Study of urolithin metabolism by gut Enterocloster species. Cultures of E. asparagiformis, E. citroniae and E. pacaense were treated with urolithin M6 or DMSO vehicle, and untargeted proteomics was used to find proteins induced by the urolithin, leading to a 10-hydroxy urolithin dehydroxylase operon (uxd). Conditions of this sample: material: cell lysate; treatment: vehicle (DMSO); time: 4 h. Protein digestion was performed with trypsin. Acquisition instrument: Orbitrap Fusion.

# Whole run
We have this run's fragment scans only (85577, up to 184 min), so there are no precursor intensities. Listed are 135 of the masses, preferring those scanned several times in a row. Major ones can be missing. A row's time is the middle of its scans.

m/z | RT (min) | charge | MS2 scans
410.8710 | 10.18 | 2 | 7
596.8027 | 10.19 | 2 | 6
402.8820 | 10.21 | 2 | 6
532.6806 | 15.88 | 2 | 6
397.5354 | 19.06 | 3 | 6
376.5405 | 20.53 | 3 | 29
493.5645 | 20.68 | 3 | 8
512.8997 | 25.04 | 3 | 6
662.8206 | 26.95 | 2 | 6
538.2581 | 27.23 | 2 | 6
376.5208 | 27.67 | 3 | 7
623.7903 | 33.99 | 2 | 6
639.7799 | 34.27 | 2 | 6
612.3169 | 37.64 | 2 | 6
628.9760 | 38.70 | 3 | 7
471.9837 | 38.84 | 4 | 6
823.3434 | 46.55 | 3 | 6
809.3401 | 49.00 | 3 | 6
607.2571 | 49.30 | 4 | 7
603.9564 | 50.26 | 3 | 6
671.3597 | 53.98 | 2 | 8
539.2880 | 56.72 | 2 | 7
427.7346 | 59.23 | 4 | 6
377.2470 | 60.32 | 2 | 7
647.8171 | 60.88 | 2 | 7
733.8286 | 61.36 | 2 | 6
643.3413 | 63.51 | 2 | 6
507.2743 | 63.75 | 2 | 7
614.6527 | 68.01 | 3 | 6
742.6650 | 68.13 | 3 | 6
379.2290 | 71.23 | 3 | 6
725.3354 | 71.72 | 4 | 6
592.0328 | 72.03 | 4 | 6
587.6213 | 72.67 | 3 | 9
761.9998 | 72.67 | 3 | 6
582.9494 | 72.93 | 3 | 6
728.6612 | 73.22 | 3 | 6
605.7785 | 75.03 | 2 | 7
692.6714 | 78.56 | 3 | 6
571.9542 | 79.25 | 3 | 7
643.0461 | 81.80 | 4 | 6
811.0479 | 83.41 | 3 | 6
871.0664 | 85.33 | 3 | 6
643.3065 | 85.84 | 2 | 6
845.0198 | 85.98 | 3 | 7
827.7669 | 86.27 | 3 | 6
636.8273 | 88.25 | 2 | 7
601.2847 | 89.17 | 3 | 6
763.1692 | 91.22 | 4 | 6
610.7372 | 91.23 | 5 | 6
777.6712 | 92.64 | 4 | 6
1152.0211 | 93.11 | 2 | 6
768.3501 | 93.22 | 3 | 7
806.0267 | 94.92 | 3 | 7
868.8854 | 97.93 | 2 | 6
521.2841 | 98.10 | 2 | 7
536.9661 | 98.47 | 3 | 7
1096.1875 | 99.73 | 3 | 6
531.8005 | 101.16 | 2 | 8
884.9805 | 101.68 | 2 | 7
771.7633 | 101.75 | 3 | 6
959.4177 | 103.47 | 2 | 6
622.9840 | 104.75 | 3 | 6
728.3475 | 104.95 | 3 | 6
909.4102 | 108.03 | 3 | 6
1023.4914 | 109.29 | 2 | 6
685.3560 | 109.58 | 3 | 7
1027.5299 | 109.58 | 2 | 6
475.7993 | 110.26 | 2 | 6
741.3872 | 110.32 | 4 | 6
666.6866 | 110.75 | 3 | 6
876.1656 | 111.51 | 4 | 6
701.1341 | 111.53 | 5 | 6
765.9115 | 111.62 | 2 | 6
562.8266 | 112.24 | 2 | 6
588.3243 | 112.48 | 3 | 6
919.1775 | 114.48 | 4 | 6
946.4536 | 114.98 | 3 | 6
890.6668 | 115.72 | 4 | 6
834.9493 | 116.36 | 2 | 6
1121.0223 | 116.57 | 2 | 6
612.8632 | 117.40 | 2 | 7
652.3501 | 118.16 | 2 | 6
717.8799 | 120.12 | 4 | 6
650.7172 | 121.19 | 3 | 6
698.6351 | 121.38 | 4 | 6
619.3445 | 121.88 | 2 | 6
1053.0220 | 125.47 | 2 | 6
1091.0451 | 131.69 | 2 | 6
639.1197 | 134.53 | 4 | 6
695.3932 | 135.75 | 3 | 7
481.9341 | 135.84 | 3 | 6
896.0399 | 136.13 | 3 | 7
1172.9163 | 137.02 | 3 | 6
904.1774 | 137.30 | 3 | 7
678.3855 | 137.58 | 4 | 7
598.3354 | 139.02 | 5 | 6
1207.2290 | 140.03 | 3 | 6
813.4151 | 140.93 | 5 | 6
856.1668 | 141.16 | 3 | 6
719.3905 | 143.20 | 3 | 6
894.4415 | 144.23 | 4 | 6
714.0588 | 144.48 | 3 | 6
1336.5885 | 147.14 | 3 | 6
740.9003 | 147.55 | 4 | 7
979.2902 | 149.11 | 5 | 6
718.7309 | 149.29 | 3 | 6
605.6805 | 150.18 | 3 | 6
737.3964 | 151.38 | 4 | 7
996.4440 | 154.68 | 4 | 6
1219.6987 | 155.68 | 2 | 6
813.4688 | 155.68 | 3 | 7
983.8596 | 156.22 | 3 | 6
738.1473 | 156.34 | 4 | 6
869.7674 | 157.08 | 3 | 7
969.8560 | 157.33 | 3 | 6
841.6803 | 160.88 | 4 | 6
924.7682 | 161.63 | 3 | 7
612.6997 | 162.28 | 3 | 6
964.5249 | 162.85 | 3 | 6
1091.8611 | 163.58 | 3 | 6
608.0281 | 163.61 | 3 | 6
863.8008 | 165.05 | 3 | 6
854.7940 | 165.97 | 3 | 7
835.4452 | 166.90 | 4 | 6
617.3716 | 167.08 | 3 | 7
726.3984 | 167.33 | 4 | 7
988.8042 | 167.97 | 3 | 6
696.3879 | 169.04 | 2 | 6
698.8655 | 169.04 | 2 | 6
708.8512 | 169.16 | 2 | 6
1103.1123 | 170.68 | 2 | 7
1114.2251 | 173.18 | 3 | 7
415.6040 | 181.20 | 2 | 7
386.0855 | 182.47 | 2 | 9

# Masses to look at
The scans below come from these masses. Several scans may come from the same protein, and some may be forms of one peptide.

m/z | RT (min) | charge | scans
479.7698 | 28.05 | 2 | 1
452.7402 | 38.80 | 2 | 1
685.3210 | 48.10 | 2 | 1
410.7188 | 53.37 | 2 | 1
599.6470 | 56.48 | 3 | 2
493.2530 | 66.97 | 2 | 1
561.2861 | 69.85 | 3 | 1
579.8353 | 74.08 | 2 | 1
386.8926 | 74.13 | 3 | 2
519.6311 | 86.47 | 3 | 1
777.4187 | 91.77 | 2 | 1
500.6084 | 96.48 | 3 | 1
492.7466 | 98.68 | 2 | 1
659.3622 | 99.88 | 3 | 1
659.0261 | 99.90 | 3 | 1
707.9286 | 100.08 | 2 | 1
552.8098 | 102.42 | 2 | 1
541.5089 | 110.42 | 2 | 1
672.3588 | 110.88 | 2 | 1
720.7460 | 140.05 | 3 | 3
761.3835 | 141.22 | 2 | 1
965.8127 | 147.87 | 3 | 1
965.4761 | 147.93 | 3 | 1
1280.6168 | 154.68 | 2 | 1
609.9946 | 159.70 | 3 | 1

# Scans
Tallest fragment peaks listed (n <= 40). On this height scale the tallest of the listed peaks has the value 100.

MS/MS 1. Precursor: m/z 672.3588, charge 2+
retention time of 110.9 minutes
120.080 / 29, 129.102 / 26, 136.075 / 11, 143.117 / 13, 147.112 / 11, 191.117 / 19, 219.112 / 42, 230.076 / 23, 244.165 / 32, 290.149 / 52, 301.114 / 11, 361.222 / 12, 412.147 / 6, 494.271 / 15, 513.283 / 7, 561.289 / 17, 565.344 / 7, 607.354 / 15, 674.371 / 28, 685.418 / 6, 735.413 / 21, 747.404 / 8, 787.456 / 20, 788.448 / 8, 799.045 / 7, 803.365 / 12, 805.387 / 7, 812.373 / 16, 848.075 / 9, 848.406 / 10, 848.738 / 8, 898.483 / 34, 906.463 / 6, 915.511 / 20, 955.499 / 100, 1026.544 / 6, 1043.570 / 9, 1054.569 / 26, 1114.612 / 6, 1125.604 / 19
Putative peptide: FAAVGYQIFATR (prob. 99%)
Annotation: immonium F = 120.080; immonium Y = 136.075; a2 = 191.117; b2 = 219.112; b3 = 290.149; y4 = 494.271; y5 = 607.354; y6 = 735.413; y7 = 898.483; y8 = 955.499; y9 = 1054.569; y10 = 1125.604

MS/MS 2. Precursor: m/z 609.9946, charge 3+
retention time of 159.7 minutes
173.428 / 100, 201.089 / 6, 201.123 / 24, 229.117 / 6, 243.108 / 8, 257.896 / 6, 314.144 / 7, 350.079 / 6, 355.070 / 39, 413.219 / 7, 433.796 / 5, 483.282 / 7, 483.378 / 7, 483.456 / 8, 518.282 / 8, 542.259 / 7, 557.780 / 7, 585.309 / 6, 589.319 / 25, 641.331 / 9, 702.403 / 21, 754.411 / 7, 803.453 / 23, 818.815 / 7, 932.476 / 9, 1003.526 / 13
Putative peptide: DINQAVLAAETLAEEIK (prob. 99%)
Annotation: AE internal = 201.089; a2 = 201.123; b2 = 229.117; NQ internal = 243.108; NQA internal = 314.144; y4 = 518.282; b5 = 542.259; y5 = 589.319; b6 = 641.331; y6 = 702.403; b7 = 754.411; y7 = 803.453; y8 = 932.476; y9 = 1003.526

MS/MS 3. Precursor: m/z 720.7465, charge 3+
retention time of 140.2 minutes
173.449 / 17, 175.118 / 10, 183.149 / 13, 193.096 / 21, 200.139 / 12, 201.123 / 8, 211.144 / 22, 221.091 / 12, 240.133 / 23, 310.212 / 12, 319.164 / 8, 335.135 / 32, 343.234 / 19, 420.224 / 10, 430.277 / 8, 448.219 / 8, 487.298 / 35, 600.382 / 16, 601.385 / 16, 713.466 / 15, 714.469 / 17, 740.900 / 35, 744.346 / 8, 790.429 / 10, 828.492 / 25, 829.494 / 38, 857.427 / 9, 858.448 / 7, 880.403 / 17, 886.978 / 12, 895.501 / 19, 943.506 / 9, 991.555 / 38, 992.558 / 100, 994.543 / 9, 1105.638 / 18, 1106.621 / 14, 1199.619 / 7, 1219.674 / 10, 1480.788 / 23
Putative peptide: VTGIPIVPLATQIIC[+58.0055]GHTIR (prob. 90%)
Annotation: y1 = 175.118; b2 = 201.123; b3-18 = 240.133; PIV internal = 310.212; y13^2+ = 740.900; y6 = 744.346; y14^2+ = 790.429; y7 = 857.427; y16-17^2+ = 886.978; y16^2+ = 895.501; y10 = 1199.619; y13 = 1480.788
Likely interfering peptide: GYNIYDLIGGVVR, 2+, precursor 719.89. Ions: b2 = 221.091; b3 = 335.135; y4 = 430.277; b4 = 448.219; y5 = 487.298; y6 = 600.382; y7 = 713.466; y8 = 828.492; y9 = 991.555

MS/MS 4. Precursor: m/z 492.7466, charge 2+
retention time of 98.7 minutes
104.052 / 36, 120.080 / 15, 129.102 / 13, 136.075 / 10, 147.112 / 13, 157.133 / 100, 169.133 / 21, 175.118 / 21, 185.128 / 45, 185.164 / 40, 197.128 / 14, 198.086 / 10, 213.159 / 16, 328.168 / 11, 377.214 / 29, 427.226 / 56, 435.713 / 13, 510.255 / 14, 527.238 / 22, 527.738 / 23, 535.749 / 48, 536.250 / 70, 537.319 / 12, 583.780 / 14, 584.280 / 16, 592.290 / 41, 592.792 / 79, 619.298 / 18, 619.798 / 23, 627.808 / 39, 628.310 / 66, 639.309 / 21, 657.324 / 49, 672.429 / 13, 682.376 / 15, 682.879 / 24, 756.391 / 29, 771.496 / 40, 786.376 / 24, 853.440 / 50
Putative peptide: MPVFSFEK (prob. 99%)
Annotation: immonium M = 104.052; immonium F = 120.080; y1-18 = 129.102; y1 = 147.112; b3 = 328.168; y7^2+ = 427.226; y4 = 510.255; y5-18 = 639.309; y5 = 657.324; y6 = 756.391; y7 = 853.440

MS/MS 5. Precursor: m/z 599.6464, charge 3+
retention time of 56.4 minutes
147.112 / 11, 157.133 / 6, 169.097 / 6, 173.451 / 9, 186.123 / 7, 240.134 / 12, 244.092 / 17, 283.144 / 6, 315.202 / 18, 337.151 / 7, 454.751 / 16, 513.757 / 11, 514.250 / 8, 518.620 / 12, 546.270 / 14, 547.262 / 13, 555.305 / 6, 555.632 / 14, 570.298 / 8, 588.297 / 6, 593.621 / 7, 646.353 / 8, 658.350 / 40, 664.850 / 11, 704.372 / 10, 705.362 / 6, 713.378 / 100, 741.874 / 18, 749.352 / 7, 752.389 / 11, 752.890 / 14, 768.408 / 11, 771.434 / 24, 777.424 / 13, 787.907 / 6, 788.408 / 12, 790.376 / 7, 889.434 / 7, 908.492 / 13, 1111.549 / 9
Putative peptide: DQKPTGYVHLGTANPAK (prob. 99%)
Annotation: y1 = 147.112; PA internal = 169.097; b2 = 244.092; y3 = 315.202; y9^2+ = 454.751; b9^2+ = 513.757; y15^3+ = 518.620; y7 = 658.350; y13^2+ = 664.850; y14-18^2+ = 704.372; y14^2+ = 713.378; b14^2+ = 741.874; y15-18^2+ = 768.408; y8 = 771.434; y15^2+ = 777.424; b7 = 790.376; b8 = 889.434; y9 = 908.492

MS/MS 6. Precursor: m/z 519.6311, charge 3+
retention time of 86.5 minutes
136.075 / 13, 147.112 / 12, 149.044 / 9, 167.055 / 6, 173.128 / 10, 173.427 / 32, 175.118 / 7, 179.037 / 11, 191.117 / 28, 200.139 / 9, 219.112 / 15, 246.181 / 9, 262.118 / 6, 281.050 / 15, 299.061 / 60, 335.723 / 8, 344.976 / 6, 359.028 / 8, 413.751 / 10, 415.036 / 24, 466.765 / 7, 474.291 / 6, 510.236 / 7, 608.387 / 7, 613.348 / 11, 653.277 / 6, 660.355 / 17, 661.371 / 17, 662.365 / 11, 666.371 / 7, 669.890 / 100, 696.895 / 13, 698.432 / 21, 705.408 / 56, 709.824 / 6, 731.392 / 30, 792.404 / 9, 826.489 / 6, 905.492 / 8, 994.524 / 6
Putative peptide: FALRPIQAGEEVVK (prob. 99%)
Annotation: y1 = 147.112; y3^2+ = 173.128; a2 = 191.117; b2 = 219.112; y2 = 246.181; b7^2+ = 413.751; y4 = 474.291; y11^2+ = 613.348; y6 = 660.355; y12-17^2+ = 661.371; y12^2+ = 669.890; b6 = 698.432; y13^2+ = 705.408; y7 = 731.392; b7 = 826.489

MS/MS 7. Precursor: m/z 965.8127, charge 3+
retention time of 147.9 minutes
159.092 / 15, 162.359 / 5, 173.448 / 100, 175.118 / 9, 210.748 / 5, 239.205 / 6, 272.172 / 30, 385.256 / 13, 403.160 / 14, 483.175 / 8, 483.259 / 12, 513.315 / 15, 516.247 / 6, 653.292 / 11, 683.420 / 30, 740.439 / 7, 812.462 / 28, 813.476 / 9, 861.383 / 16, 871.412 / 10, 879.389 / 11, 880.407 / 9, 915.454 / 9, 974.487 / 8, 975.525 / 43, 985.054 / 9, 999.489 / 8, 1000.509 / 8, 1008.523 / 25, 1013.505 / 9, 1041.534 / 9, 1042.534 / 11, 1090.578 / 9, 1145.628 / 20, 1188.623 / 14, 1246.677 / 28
Putative peptide: TDWIDTFPGTGQETVTGIYEGIQLPR as its M+1 isotope (prob. 90%)
Annotation: immonium W = 159.092; y1 = 175.118; y2 = 272.172; y3 = 385.256; b3 = 403.160; y4 = 513.315; b4 = 516.247; y6 = 683.420; y7 = 812.462; b7-18 = 861.383; b7 = 879.389; y8 = 975.525; y19^2+ = 1008.523; y10 = 1145.628; y11 = 1246.677

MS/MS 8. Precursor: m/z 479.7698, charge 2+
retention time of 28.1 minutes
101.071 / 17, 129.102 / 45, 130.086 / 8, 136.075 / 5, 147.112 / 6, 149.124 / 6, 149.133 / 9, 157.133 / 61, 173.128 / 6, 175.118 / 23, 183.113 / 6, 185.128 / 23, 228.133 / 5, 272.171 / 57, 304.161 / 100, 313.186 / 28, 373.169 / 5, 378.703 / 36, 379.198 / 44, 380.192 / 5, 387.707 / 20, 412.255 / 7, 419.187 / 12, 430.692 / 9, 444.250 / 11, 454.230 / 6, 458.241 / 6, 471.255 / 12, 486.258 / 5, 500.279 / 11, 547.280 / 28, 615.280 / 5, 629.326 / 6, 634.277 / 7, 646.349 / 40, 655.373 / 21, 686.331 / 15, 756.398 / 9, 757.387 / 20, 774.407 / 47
Putative peptide: AIQVKDER (prob. 99%)
Annotation: immonium Q = 101.071; a2 = 157.133; y1 = 175.118; b2 = 185.128; QV internal = 228.133; y2 = 304.161; b3 = 313.186; KDE internal = 373.169; y6-18^2+ = 378.703; y6-17^2+ = 379.198; y6^2+ = 387.707; b4 = 412.255; y3 = 419.187; y7^2+ = 444.250; precursor-17^2+ = 471.255; y4 = 547.280; y5-17 = 629.326; y5 = 646.349; b6 = 655.373; y6-18 = 756.398; y6-17 = 757.387; y6 = 774.407

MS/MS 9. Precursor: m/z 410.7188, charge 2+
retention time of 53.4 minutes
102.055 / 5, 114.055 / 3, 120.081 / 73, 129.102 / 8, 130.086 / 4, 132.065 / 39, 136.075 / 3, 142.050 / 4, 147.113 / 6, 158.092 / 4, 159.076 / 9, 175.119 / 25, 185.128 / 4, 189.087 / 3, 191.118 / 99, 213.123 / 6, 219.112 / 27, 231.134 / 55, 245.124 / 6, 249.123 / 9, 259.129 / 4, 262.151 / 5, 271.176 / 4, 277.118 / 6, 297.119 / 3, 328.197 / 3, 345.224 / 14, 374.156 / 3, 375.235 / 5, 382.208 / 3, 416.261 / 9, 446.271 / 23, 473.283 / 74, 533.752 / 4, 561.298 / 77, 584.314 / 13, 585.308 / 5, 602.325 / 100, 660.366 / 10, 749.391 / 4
Putative peptide: AFEGAGIR (prob. 99%)
Annotation: immonium E = 102.055; immonium F = 120.081; y1-17 = 158.092; y1 = 175.119; a2 = 191.118; b2 = 219.112; FE-28 internal = 249.123; y2-17 = 271.176; FE internal = 277.118; y3-17 = 328.197; y3 = 345.224; y4 = 416.261; y5 = 473.283; y6-18 = 584.314; y6 = 602.325; y7 = 749.391

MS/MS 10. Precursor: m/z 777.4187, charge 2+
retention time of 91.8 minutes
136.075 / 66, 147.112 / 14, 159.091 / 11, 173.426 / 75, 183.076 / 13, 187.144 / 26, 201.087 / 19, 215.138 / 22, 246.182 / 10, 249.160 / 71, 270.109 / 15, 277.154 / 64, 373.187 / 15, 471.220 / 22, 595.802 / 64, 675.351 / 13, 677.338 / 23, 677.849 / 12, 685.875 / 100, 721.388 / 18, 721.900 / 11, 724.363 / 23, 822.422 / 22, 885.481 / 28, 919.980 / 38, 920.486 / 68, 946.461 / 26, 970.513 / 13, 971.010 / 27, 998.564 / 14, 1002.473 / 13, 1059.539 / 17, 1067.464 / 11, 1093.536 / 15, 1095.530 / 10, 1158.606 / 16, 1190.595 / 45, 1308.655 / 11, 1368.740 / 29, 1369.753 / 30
Putative peptide: no confident match

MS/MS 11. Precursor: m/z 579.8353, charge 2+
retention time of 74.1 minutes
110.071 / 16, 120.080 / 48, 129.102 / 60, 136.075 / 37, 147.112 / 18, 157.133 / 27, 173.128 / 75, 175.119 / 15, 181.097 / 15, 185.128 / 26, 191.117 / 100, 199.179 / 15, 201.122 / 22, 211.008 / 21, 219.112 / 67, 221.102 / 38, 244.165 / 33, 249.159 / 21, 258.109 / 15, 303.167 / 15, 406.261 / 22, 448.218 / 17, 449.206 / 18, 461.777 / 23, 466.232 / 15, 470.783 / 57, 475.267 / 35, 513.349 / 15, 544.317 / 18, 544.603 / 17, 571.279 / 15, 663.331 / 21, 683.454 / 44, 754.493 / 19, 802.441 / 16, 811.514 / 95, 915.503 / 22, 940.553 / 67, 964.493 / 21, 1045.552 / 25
Relative to scan 9, the neutral mass is about 338.23 Da heavier. Recurring here: that scan's b2. Moved by the same mass: that scan's y1 to 513.349 (y4 here), y3 to 683.454 (y6 here), y4 to 754.493 (y7 here), y5 to 811.514 (y8 here), y6 to 940.553 (y9 here).
Putative peptide: AFEGAGIRLPK (prob. 99%)
Annotation: immonium F = 120.080; y1-18 = 129.102; y1 = 147.112; a2 = 191.117; b2 = 219.112; y2 = 244.165; EGA internal = 258.109; y8^2+ = 406.261; y9-18^2+ = 461.777; y9^2+ = 470.783; y4 = 513.349; y10^2+ = 544.317; y6 = 683.454; y7 = 754.493; y8 = 811.514; b9 = 915.503; y9 = 940.553

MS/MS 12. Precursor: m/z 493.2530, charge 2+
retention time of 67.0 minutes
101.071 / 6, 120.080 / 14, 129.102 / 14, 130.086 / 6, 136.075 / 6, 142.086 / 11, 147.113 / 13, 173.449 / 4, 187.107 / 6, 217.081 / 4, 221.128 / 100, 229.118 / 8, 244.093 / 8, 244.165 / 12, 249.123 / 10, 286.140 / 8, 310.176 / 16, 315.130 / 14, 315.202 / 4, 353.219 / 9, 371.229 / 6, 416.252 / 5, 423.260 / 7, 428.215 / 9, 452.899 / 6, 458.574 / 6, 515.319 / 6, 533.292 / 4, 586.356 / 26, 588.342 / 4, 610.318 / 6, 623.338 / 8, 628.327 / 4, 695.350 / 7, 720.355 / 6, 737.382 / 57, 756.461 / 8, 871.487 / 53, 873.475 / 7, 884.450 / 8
Putative peptide: TFNEALYK (prob. 99%)
Annotation: immonium F = 120.080; y1-18 = 129.102; y1-17 = 130.086; immonium Y = 136.075; y1 = 147.113; a2 = 221.128; NE internal = 244.093; b2 = 249.123; y2 = 310.176; NEA internal = 315.130; y3 = 423.260; NEAL internal = 428.215; y5 = 623.338; y6-17 = 720.355; y6 = 737.382; y7 = 884.450

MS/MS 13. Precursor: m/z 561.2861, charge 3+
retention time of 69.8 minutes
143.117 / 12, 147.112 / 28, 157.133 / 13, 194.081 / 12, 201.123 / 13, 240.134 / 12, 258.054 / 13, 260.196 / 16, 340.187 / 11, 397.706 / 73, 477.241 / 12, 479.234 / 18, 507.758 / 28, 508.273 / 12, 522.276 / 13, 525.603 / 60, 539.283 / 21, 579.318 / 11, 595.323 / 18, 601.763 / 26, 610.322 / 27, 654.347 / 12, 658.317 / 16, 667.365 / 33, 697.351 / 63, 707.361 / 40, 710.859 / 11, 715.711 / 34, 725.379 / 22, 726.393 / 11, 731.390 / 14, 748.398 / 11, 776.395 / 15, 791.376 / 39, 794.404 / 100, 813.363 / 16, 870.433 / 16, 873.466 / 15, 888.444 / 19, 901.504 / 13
Putative peptide: EKQPLEYPSAGSTFK (prob. 90%)
Annotation: y1 = 147.112; b2-18 = 240.134; PLE internal = 340.187; y8^2+ = 397.706; y9^2+ = 479.234; y5 = 539.283; b5-17 = 579.318; y6 = 610.322; y7 = 697.351; b6 = 725.379; y8-18 = 776.395; y8 = 794.404; b7-18 = 870.433; b7 = 888.444

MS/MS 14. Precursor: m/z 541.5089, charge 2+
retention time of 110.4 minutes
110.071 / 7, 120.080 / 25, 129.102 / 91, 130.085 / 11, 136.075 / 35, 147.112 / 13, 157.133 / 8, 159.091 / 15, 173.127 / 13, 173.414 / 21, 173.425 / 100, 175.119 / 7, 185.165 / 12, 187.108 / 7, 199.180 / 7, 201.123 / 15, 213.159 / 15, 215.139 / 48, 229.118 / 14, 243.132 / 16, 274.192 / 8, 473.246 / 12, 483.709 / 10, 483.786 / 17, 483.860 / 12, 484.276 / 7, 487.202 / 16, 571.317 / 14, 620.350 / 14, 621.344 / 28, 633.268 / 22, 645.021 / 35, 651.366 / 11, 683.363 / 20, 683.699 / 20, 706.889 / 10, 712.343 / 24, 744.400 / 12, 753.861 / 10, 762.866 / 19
Putative peptide: unknown

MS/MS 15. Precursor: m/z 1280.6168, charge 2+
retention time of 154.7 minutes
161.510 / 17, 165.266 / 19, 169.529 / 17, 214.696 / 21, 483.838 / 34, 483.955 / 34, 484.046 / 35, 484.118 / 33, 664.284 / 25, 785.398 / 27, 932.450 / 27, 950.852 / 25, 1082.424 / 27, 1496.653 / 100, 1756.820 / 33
Putative peptide: AGTGFAQGIFLPFGITVDDAC[+58.0055]TGSR as its M+1 isotope (prob. 60%)
Annotation: b9-18 = 785.398; b10-18 = 932.450; y10 = 1082.424; y14 = 1496.653; y16 = 1756.820

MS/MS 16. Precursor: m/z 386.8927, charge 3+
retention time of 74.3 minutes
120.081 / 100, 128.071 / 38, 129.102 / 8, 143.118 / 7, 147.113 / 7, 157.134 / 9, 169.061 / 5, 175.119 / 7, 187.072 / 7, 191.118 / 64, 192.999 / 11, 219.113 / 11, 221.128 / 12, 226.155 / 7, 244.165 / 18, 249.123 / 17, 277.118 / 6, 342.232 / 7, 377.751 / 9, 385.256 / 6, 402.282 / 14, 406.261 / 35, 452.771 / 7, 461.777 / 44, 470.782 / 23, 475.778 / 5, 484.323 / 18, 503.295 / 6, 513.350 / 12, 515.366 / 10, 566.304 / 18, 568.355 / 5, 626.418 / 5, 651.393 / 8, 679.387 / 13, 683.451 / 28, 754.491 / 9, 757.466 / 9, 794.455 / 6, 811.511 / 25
The same neutral mass as scan 11, at another charge and at about the same time. Recurring here: scan 11's y1, y2, y4, y6, y7, y8, y8^2+ and y9^2+.
Putative peptide: AFEGAGIRLPK (prob. 99%)
Annotation: immonium F = 120.081; y1-18 = 129.102; y1 = 147.113; EG-18 internal = 169.061; EG internal = 187.072; a2 = 191.118; b2 = 219.113; y2-18 = 226.155; y2 = 244.165; FE-28 internal = 249.123; FE internal = 277.118; y6^2+ = 342.232; y7^2+ = 377.751; y8^2+ = 406.261; y9-18^2+ = 461.777; y9^2+ = 470.782; y4 = 513.350; y6 = 683.451; y7 = 754.491; y8 = 811.511

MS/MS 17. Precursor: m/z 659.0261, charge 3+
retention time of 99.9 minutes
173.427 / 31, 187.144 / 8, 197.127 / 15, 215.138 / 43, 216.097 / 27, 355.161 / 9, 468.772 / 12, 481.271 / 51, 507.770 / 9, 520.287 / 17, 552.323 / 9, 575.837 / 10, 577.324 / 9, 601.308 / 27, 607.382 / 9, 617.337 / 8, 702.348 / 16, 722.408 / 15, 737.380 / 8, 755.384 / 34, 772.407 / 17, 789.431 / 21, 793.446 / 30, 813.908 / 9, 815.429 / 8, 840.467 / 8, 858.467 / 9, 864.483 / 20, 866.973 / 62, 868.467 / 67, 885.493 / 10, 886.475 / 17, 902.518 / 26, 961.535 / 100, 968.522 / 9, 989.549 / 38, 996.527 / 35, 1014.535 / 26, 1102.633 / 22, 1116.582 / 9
Putative peptide: ELGYRPGLQPAADYIAIK (prob. 90%)
Annotation: a2 = 215.138; PAAD internal = 355.161; y9^2+ = 481.271; b9^2+ = 507.770; b5-18 = 601.308; y5 = 607.382; y6 = 722.408; b7-18 = 755.384; y7 = 793.446; y16-17^2+ = 858.467; y8 = 864.483; y16^2+ = 866.973; b8-18 = 868.467; b8 = 886.475; y9 = 961.535; b9-18 = 996.527; b9 = 1014.535

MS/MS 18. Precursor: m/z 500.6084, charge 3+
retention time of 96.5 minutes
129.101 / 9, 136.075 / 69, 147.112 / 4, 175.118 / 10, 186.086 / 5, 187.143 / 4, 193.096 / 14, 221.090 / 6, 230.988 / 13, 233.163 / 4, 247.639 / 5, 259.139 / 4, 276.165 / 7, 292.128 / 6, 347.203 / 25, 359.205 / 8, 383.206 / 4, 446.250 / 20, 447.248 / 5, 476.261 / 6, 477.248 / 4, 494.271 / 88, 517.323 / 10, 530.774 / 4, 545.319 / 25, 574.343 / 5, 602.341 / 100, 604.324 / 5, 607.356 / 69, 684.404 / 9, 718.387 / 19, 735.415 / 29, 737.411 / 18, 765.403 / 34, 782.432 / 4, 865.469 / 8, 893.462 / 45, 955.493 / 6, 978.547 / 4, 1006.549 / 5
Against scan 1, the neutral mass is about 156.10 Da heavier. Recurring here: scan 1's y4, y5, y6 and y8. Moved by the same mass: scan 1's b3 to 446.250 (b4 here).
Putative peptide: RFAAVGYQIFATR (prob. 99%)
Annotation: immonium Y = 136.075; y1 = 175.118; GY-28 internal = 193.096; GY internal = 221.090; y4^2+ = 247.639; y2-17 = 259.139; y2 = 276.165; YQ internal = 292.128; y3 = 347.203; y6-18^2+ = 359.205; b7^2+ = 383.206; b4 = 446.250; y4-18 = 476.261; y4-17 = 477.248; y4 = 494.271; a5 = 517.323; b5 = 545.319; a6 = 574.343; b6 = 602.341; y5 = 607.356; y6-17 = 718.387; y6 = 735.415; a7 = 737.411; b7 = 765.403; a8 = 865.469; b8 = 893.462; y8 = 955.493; a9 = 978.547; b9 = 1006.549

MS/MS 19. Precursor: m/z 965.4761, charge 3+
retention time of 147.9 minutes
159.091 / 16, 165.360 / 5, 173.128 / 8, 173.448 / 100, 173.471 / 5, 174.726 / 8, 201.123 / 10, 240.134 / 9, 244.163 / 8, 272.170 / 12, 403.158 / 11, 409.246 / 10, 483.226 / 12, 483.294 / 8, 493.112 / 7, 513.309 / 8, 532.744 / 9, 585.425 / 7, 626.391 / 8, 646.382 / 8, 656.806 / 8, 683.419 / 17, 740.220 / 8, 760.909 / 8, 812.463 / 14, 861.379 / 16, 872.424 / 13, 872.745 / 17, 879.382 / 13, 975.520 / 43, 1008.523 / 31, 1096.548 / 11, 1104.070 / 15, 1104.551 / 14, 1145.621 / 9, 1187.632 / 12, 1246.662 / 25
Putative peptide: TDWIDTFPGTGQETVTGIYEGIQLPR (prob. 90%)
Annotation: immonium W = 159.091; TV-28 internal = 173.128; TV internal = 201.123; y2 = 272.170; b3 = 403.158; y4 = 513.309; y5 = 626.391; y6 = 683.419; y7 = 812.463; b7-18 = 861.379; b7 = 879.382; y8 = 975.520; y19^2+ = 1008.523; y10 = 1145.621; y11 = 1246.662

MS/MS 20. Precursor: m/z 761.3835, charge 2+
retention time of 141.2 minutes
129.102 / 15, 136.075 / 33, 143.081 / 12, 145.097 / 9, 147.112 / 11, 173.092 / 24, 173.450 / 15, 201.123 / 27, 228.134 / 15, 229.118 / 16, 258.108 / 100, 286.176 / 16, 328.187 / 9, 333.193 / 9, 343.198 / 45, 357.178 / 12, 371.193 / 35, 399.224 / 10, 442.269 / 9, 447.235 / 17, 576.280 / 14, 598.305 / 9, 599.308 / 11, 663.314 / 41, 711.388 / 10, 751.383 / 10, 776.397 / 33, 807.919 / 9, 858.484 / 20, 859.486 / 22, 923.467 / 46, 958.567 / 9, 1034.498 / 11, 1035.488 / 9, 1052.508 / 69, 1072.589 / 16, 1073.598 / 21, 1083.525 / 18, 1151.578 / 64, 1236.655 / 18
Putative peptide: AADIVEFLSENWK (prob. 99%)
Annotation: y1-18 = 129.102; b2 = 143.081; y1 = 147.112; LS internal = 201.123; DI internal = 229.118; b3 = 258.108; DIV internal = 328.187; y2 = 333.193; a4 = 343.198; b4 = 371.193; ADIV internal = 399.224; y3 = 447.235; y4 = 576.280; b6 = 599.308; y5 = 663.314; y6 = 776.397; y7 = 923.467; y8-18 = 1034.498; y8-17 = 1035.488; y8 = 1052.508; y9 = 1151.578

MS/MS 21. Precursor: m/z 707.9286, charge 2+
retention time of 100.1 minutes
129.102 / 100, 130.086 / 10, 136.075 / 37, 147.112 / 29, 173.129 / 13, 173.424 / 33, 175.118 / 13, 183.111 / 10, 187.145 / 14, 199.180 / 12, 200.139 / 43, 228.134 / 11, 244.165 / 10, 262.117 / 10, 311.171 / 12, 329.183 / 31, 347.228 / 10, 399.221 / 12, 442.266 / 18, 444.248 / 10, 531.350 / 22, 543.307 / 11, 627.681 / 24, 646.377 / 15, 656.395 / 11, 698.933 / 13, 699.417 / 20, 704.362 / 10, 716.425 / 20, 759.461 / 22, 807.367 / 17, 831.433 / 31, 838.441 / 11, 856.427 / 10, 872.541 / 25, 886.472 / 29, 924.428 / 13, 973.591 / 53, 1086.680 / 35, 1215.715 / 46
Putative peptide: AKELTLIDIATVK (prob. 99%)
Annotation: y1-18 = 129.102; y1-17 = 130.086; y1 = 147.112; b2-17 = 183.111; b2 = 200.139; b3-18 = 311.171; b3 = 329.183; y3 = 347.228; b4 = 442.266; y5 = 531.350; b5 = 543.307; y6 = 646.377; b6 = 656.395; precursor-18^2+ = 698.933; precursor-17^2+ = 699.417; y7 = 759.461; y8 = 872.541; y9 = 973.591; y10 = 1086.680; y11 = 1215.715

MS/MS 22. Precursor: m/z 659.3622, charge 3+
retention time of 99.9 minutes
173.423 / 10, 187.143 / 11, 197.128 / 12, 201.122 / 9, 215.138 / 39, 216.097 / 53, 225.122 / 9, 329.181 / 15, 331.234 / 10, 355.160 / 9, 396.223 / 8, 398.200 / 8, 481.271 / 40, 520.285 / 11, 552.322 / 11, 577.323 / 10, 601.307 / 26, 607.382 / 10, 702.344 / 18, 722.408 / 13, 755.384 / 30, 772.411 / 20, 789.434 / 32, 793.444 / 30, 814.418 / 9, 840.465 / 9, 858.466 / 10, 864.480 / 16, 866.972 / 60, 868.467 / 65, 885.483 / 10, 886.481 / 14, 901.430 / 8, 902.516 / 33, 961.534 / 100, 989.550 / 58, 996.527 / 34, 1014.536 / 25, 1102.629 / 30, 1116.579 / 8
Putative peptide: ELGYRPGLQPAADYIAIK as its M+1 isotope (prob. 90%)
Annotation: a2 = 215.138; b2-18 = 225.122; y3 = 331.234; PAAD internal = 355.160; PGLQ internal = 396.223; y9^2+ = 481.271; b5-18 = 601.307; y5 = 607.382; y6 = 722.408; b7-18 = 755.384; y7 = 793.444; y16-17^2+ = 858.466; y8 = 864.480; y16^2+ = 866.972; b8-18 = 868.467; b8 = 886.481; y9 = 961.534; b9-18 = 996.527; b9 = 1014.536

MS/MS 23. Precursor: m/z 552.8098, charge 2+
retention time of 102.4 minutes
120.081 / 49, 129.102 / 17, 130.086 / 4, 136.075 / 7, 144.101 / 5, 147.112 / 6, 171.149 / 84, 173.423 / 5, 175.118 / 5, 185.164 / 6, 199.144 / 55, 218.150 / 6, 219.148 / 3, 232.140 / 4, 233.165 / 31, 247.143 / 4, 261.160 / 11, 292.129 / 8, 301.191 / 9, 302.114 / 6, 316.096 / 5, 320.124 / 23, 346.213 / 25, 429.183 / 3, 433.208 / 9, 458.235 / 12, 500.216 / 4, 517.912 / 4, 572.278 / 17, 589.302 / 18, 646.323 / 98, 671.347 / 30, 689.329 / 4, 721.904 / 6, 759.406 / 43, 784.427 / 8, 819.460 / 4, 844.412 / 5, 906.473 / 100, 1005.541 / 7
Putative peptide: VVFLGPC[+58.0055]IAK (prob. 90%)
Annotation: immonium F = 120.081; y1-18 = 129.102; y1-17 = 130.086; y1 = 147.112; a2 = 171.149; b2 = 199.144; y2 = 218.150; VF-28 internal = 219.148; FL-28 internal = 233.165; VF internal = 247.143; FL internal = 261.160; GPC[+58.0055] internal = 316.096; b3 = 346.213; LGPC[+58.0055] internal = 429.183; y5-17 = 572.278; y5 = 589.302; y6 = 646.323; y7 = 759.406; y8 = 906.473; y9 = 1005.541

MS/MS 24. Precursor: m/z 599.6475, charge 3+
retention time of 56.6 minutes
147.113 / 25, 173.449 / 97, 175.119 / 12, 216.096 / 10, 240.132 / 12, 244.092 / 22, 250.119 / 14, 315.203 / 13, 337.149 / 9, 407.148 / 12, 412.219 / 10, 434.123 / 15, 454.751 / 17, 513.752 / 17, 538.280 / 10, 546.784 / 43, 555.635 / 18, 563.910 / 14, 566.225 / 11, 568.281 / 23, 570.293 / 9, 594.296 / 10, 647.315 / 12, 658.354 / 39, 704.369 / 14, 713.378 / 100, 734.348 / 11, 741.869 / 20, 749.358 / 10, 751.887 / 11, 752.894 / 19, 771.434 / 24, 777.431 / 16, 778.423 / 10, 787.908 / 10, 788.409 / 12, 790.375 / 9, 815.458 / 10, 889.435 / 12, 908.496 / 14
The same precursor as scan 5 and at about the same time. Shared peaks include that scan's y1, y3, y7, y8, y9, y9^2+, y14^2+ and y15^2+.
Putative peptide: DQKPTGYVHLGTANPAK (prob. 99%)
Annotation: y1 = 147.113; a2 = 216.096; b2 = 244.092; y3 = 315.203; y4-17 = 412.219; y9^2+ = 454.751; b9^2+ = 513.752; b5 = 570.293; y7 = 658.354; y14-18^2+ = 704.369; y14^2+ = 713.378; b14^2+ = 741.869; y8 = 771.434; y15^2+ = 777.431; b7 = 790.375; b8 = 889.435; y9 = 908.496

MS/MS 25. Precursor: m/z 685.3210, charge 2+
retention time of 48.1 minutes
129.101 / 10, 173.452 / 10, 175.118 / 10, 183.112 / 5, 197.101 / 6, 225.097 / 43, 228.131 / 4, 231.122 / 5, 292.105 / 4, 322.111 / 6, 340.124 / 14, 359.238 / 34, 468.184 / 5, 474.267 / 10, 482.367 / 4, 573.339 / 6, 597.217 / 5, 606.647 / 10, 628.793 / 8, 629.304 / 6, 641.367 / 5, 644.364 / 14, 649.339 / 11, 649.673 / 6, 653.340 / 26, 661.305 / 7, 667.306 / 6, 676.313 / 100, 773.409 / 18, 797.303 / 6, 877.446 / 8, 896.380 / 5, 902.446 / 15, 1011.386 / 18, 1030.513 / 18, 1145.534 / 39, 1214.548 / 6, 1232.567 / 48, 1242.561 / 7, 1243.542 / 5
Putative peptide: HSDQEEAVDIAR (prob. 99%)
Annotation: y1 = 175.118; a2 = 197.101; b2 = 225.097; b3-18 = 322.111; b3 = 340.124; y3 = 359.238; b4 = 468.184; y4 = 474.267; y5 = 573.339; b5 = 597.217; y6 = 644.364; precursor-18^2+ = 676.313; y7 = 773.409; b7 = 797.303; b8 = 896.380; y8 = 902.446; b9 = 1011.386; y9 = 1030.513; y10 = 1145.534; y11-18 = 1214.548; y11 = 1232.567

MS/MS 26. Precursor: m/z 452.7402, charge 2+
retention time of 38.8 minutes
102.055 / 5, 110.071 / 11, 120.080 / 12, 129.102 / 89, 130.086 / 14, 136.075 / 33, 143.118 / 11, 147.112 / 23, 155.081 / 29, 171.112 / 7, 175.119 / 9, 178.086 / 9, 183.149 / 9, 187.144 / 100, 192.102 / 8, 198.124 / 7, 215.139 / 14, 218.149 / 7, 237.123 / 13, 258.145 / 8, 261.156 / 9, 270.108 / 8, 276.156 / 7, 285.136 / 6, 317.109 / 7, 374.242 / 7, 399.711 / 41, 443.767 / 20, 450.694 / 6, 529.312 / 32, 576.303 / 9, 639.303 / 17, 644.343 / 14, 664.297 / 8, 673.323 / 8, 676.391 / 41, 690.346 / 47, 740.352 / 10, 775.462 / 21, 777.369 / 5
Putative peptide: TLNSDLNK (prob. 99%)
Annotation: y1-18 = 129.102; y1-17 = 130.086; y1 = 147.112; a2 = 187.144; b2 = 215.139; y2 = 261.156; NSD internal = 317.109; y3 = 374.242; y5 = 576.303; y6-17 = 673.323; y6 = 690.346; b7-18 = 740.352

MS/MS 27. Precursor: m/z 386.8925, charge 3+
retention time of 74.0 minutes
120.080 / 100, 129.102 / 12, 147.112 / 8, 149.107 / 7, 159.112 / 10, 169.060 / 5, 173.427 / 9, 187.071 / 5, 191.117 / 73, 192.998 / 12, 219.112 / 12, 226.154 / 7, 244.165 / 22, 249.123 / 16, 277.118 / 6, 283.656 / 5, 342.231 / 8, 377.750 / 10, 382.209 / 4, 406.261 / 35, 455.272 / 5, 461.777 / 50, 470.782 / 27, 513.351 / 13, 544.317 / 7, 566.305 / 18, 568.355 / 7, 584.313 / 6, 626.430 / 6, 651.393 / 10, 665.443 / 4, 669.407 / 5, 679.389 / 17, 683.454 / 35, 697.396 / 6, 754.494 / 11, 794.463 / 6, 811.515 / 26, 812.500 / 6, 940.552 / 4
Same neutral mass as scan 11, in a different charge state and at about the same time. Shared peaks include that scan's y4, y6, y7, y8, y8^2+, y9, y9^2+ and y10^2+.
Putative peptide: AFEGAGIRLPK (prob. 99%)
Annotation: immonium F = 120.080; y1-18 = 129.102; y1 = 147.112; EG-18 internal = 169.060; EG internal = 187.071; a2 = 191.117; b2 = 219.112; y2-18 = 226.154; y2 = 244.165; FE-28 internal = 249.123; FE internal = 277.118; y6^2+ = 342.231; y7^2+ = 377.750; y8^2+ = 406.261; y9-18^2+ = 461.777; y9^2+ = 470.782; y4 = 513.351; y10^2+ = 544.317; y5 = 626.430; y6 = 683.454; y7 = 754.494; y8 = 811.515; y9 = 940.552

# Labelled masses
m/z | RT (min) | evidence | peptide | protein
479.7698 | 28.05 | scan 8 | AIQVKDER | PAS domain S-box protein (C0D6P8)
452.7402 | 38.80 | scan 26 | TLNSDLNK | PAS domain S-box protein (C0D6P8)
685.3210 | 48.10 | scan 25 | HSDQEEAVDIAR | carB
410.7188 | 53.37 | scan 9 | AFEGAGIR | carB
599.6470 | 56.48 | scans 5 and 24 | DQKPTGYVHLGTANPAK | PAS domain S-box protein (C0D6P8)
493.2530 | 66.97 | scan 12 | TFNEALYK | carB
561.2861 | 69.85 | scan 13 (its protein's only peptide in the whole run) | EKQPLEYPSAGSTFK | murB (rests on one peptide)
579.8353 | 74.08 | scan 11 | AFEGAGIRLPK | carB
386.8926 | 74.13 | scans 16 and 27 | AFEGAGIRLPK | carB
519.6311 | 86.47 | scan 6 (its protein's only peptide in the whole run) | FALRPIQAGEEVVK | SAF domain-containing protein (C0D8N3) (rests on one peptide)
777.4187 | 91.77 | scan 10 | unknown | -
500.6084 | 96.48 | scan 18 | RFAAVGYQIFATR | carB
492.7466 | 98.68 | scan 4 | MPVFSFEK | carB
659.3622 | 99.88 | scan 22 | ELGYRPGLQPAADYIAIK as its M+1 isotope | carB
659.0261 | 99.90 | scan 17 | ELGYRPGLQPAADYIAIK | carB
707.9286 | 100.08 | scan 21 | AKELTLIDIATVK | carB
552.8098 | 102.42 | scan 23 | VVFLGPC[+58.0055]IAK | PAS domain S-box protein (C0D6P8)
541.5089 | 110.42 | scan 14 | unknown | -
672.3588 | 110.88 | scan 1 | FAAVGYQIFATR | carB
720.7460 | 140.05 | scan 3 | VTGIPIVPLATQIIC[+58.0055]GHTIR | carB
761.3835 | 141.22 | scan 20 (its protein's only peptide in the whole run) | AADIVEFLSENWK | DUF362 domain-containing protein (A0AA41K7D6) (rests on one peptide)
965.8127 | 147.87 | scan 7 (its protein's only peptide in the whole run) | TDWIDTFPGTGQETVTGIYEGIQLPR as its M+1 isotope | dUTP diphosphatase (A0ABV1D7B3) (rests on one peptide)
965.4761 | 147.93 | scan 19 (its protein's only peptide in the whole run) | TDWIDTFPGTGQETVTGIYEGIQLPR | dUTP diphosphatase (A0ABV1D7B3) (rests on one peptide)
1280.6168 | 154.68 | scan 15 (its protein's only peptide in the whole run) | AGTGFAQGIFLPFGITVDDAC[+58.0055]TGSR as its M+1 isotope (uncertain) | dUTP diphosphatase (A0ABV1D7B3), if the peptide is right (rests on one peptide)
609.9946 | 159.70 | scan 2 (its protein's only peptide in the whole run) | DINQAVLAAETLAEEIK | Uncharacterized protein (C0CXI8) (rests on one peptide)

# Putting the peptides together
- Scans 1, 3, 4, 9, 11, 12, 16, 17, 18, 21, 22, 25 and 27: 10 peptides of Carbamoyl phosphate synthase large chain (carB, A0ABV1DB06, Enterocloster hominis). These scans cover residues 853-898, 922-940, 950-974 and 1058-1070 of its 1072 residues.
- Scans 5, 8, 23, 24 and 26: 4 peptides of PAS domain S-box protein (CLOSTASPAR_04945, C0D6P8, [Clostridium] asparagiforme). These scans cover residues 27-34, 58-65, 181-190 and 609-625 of its 641 residues.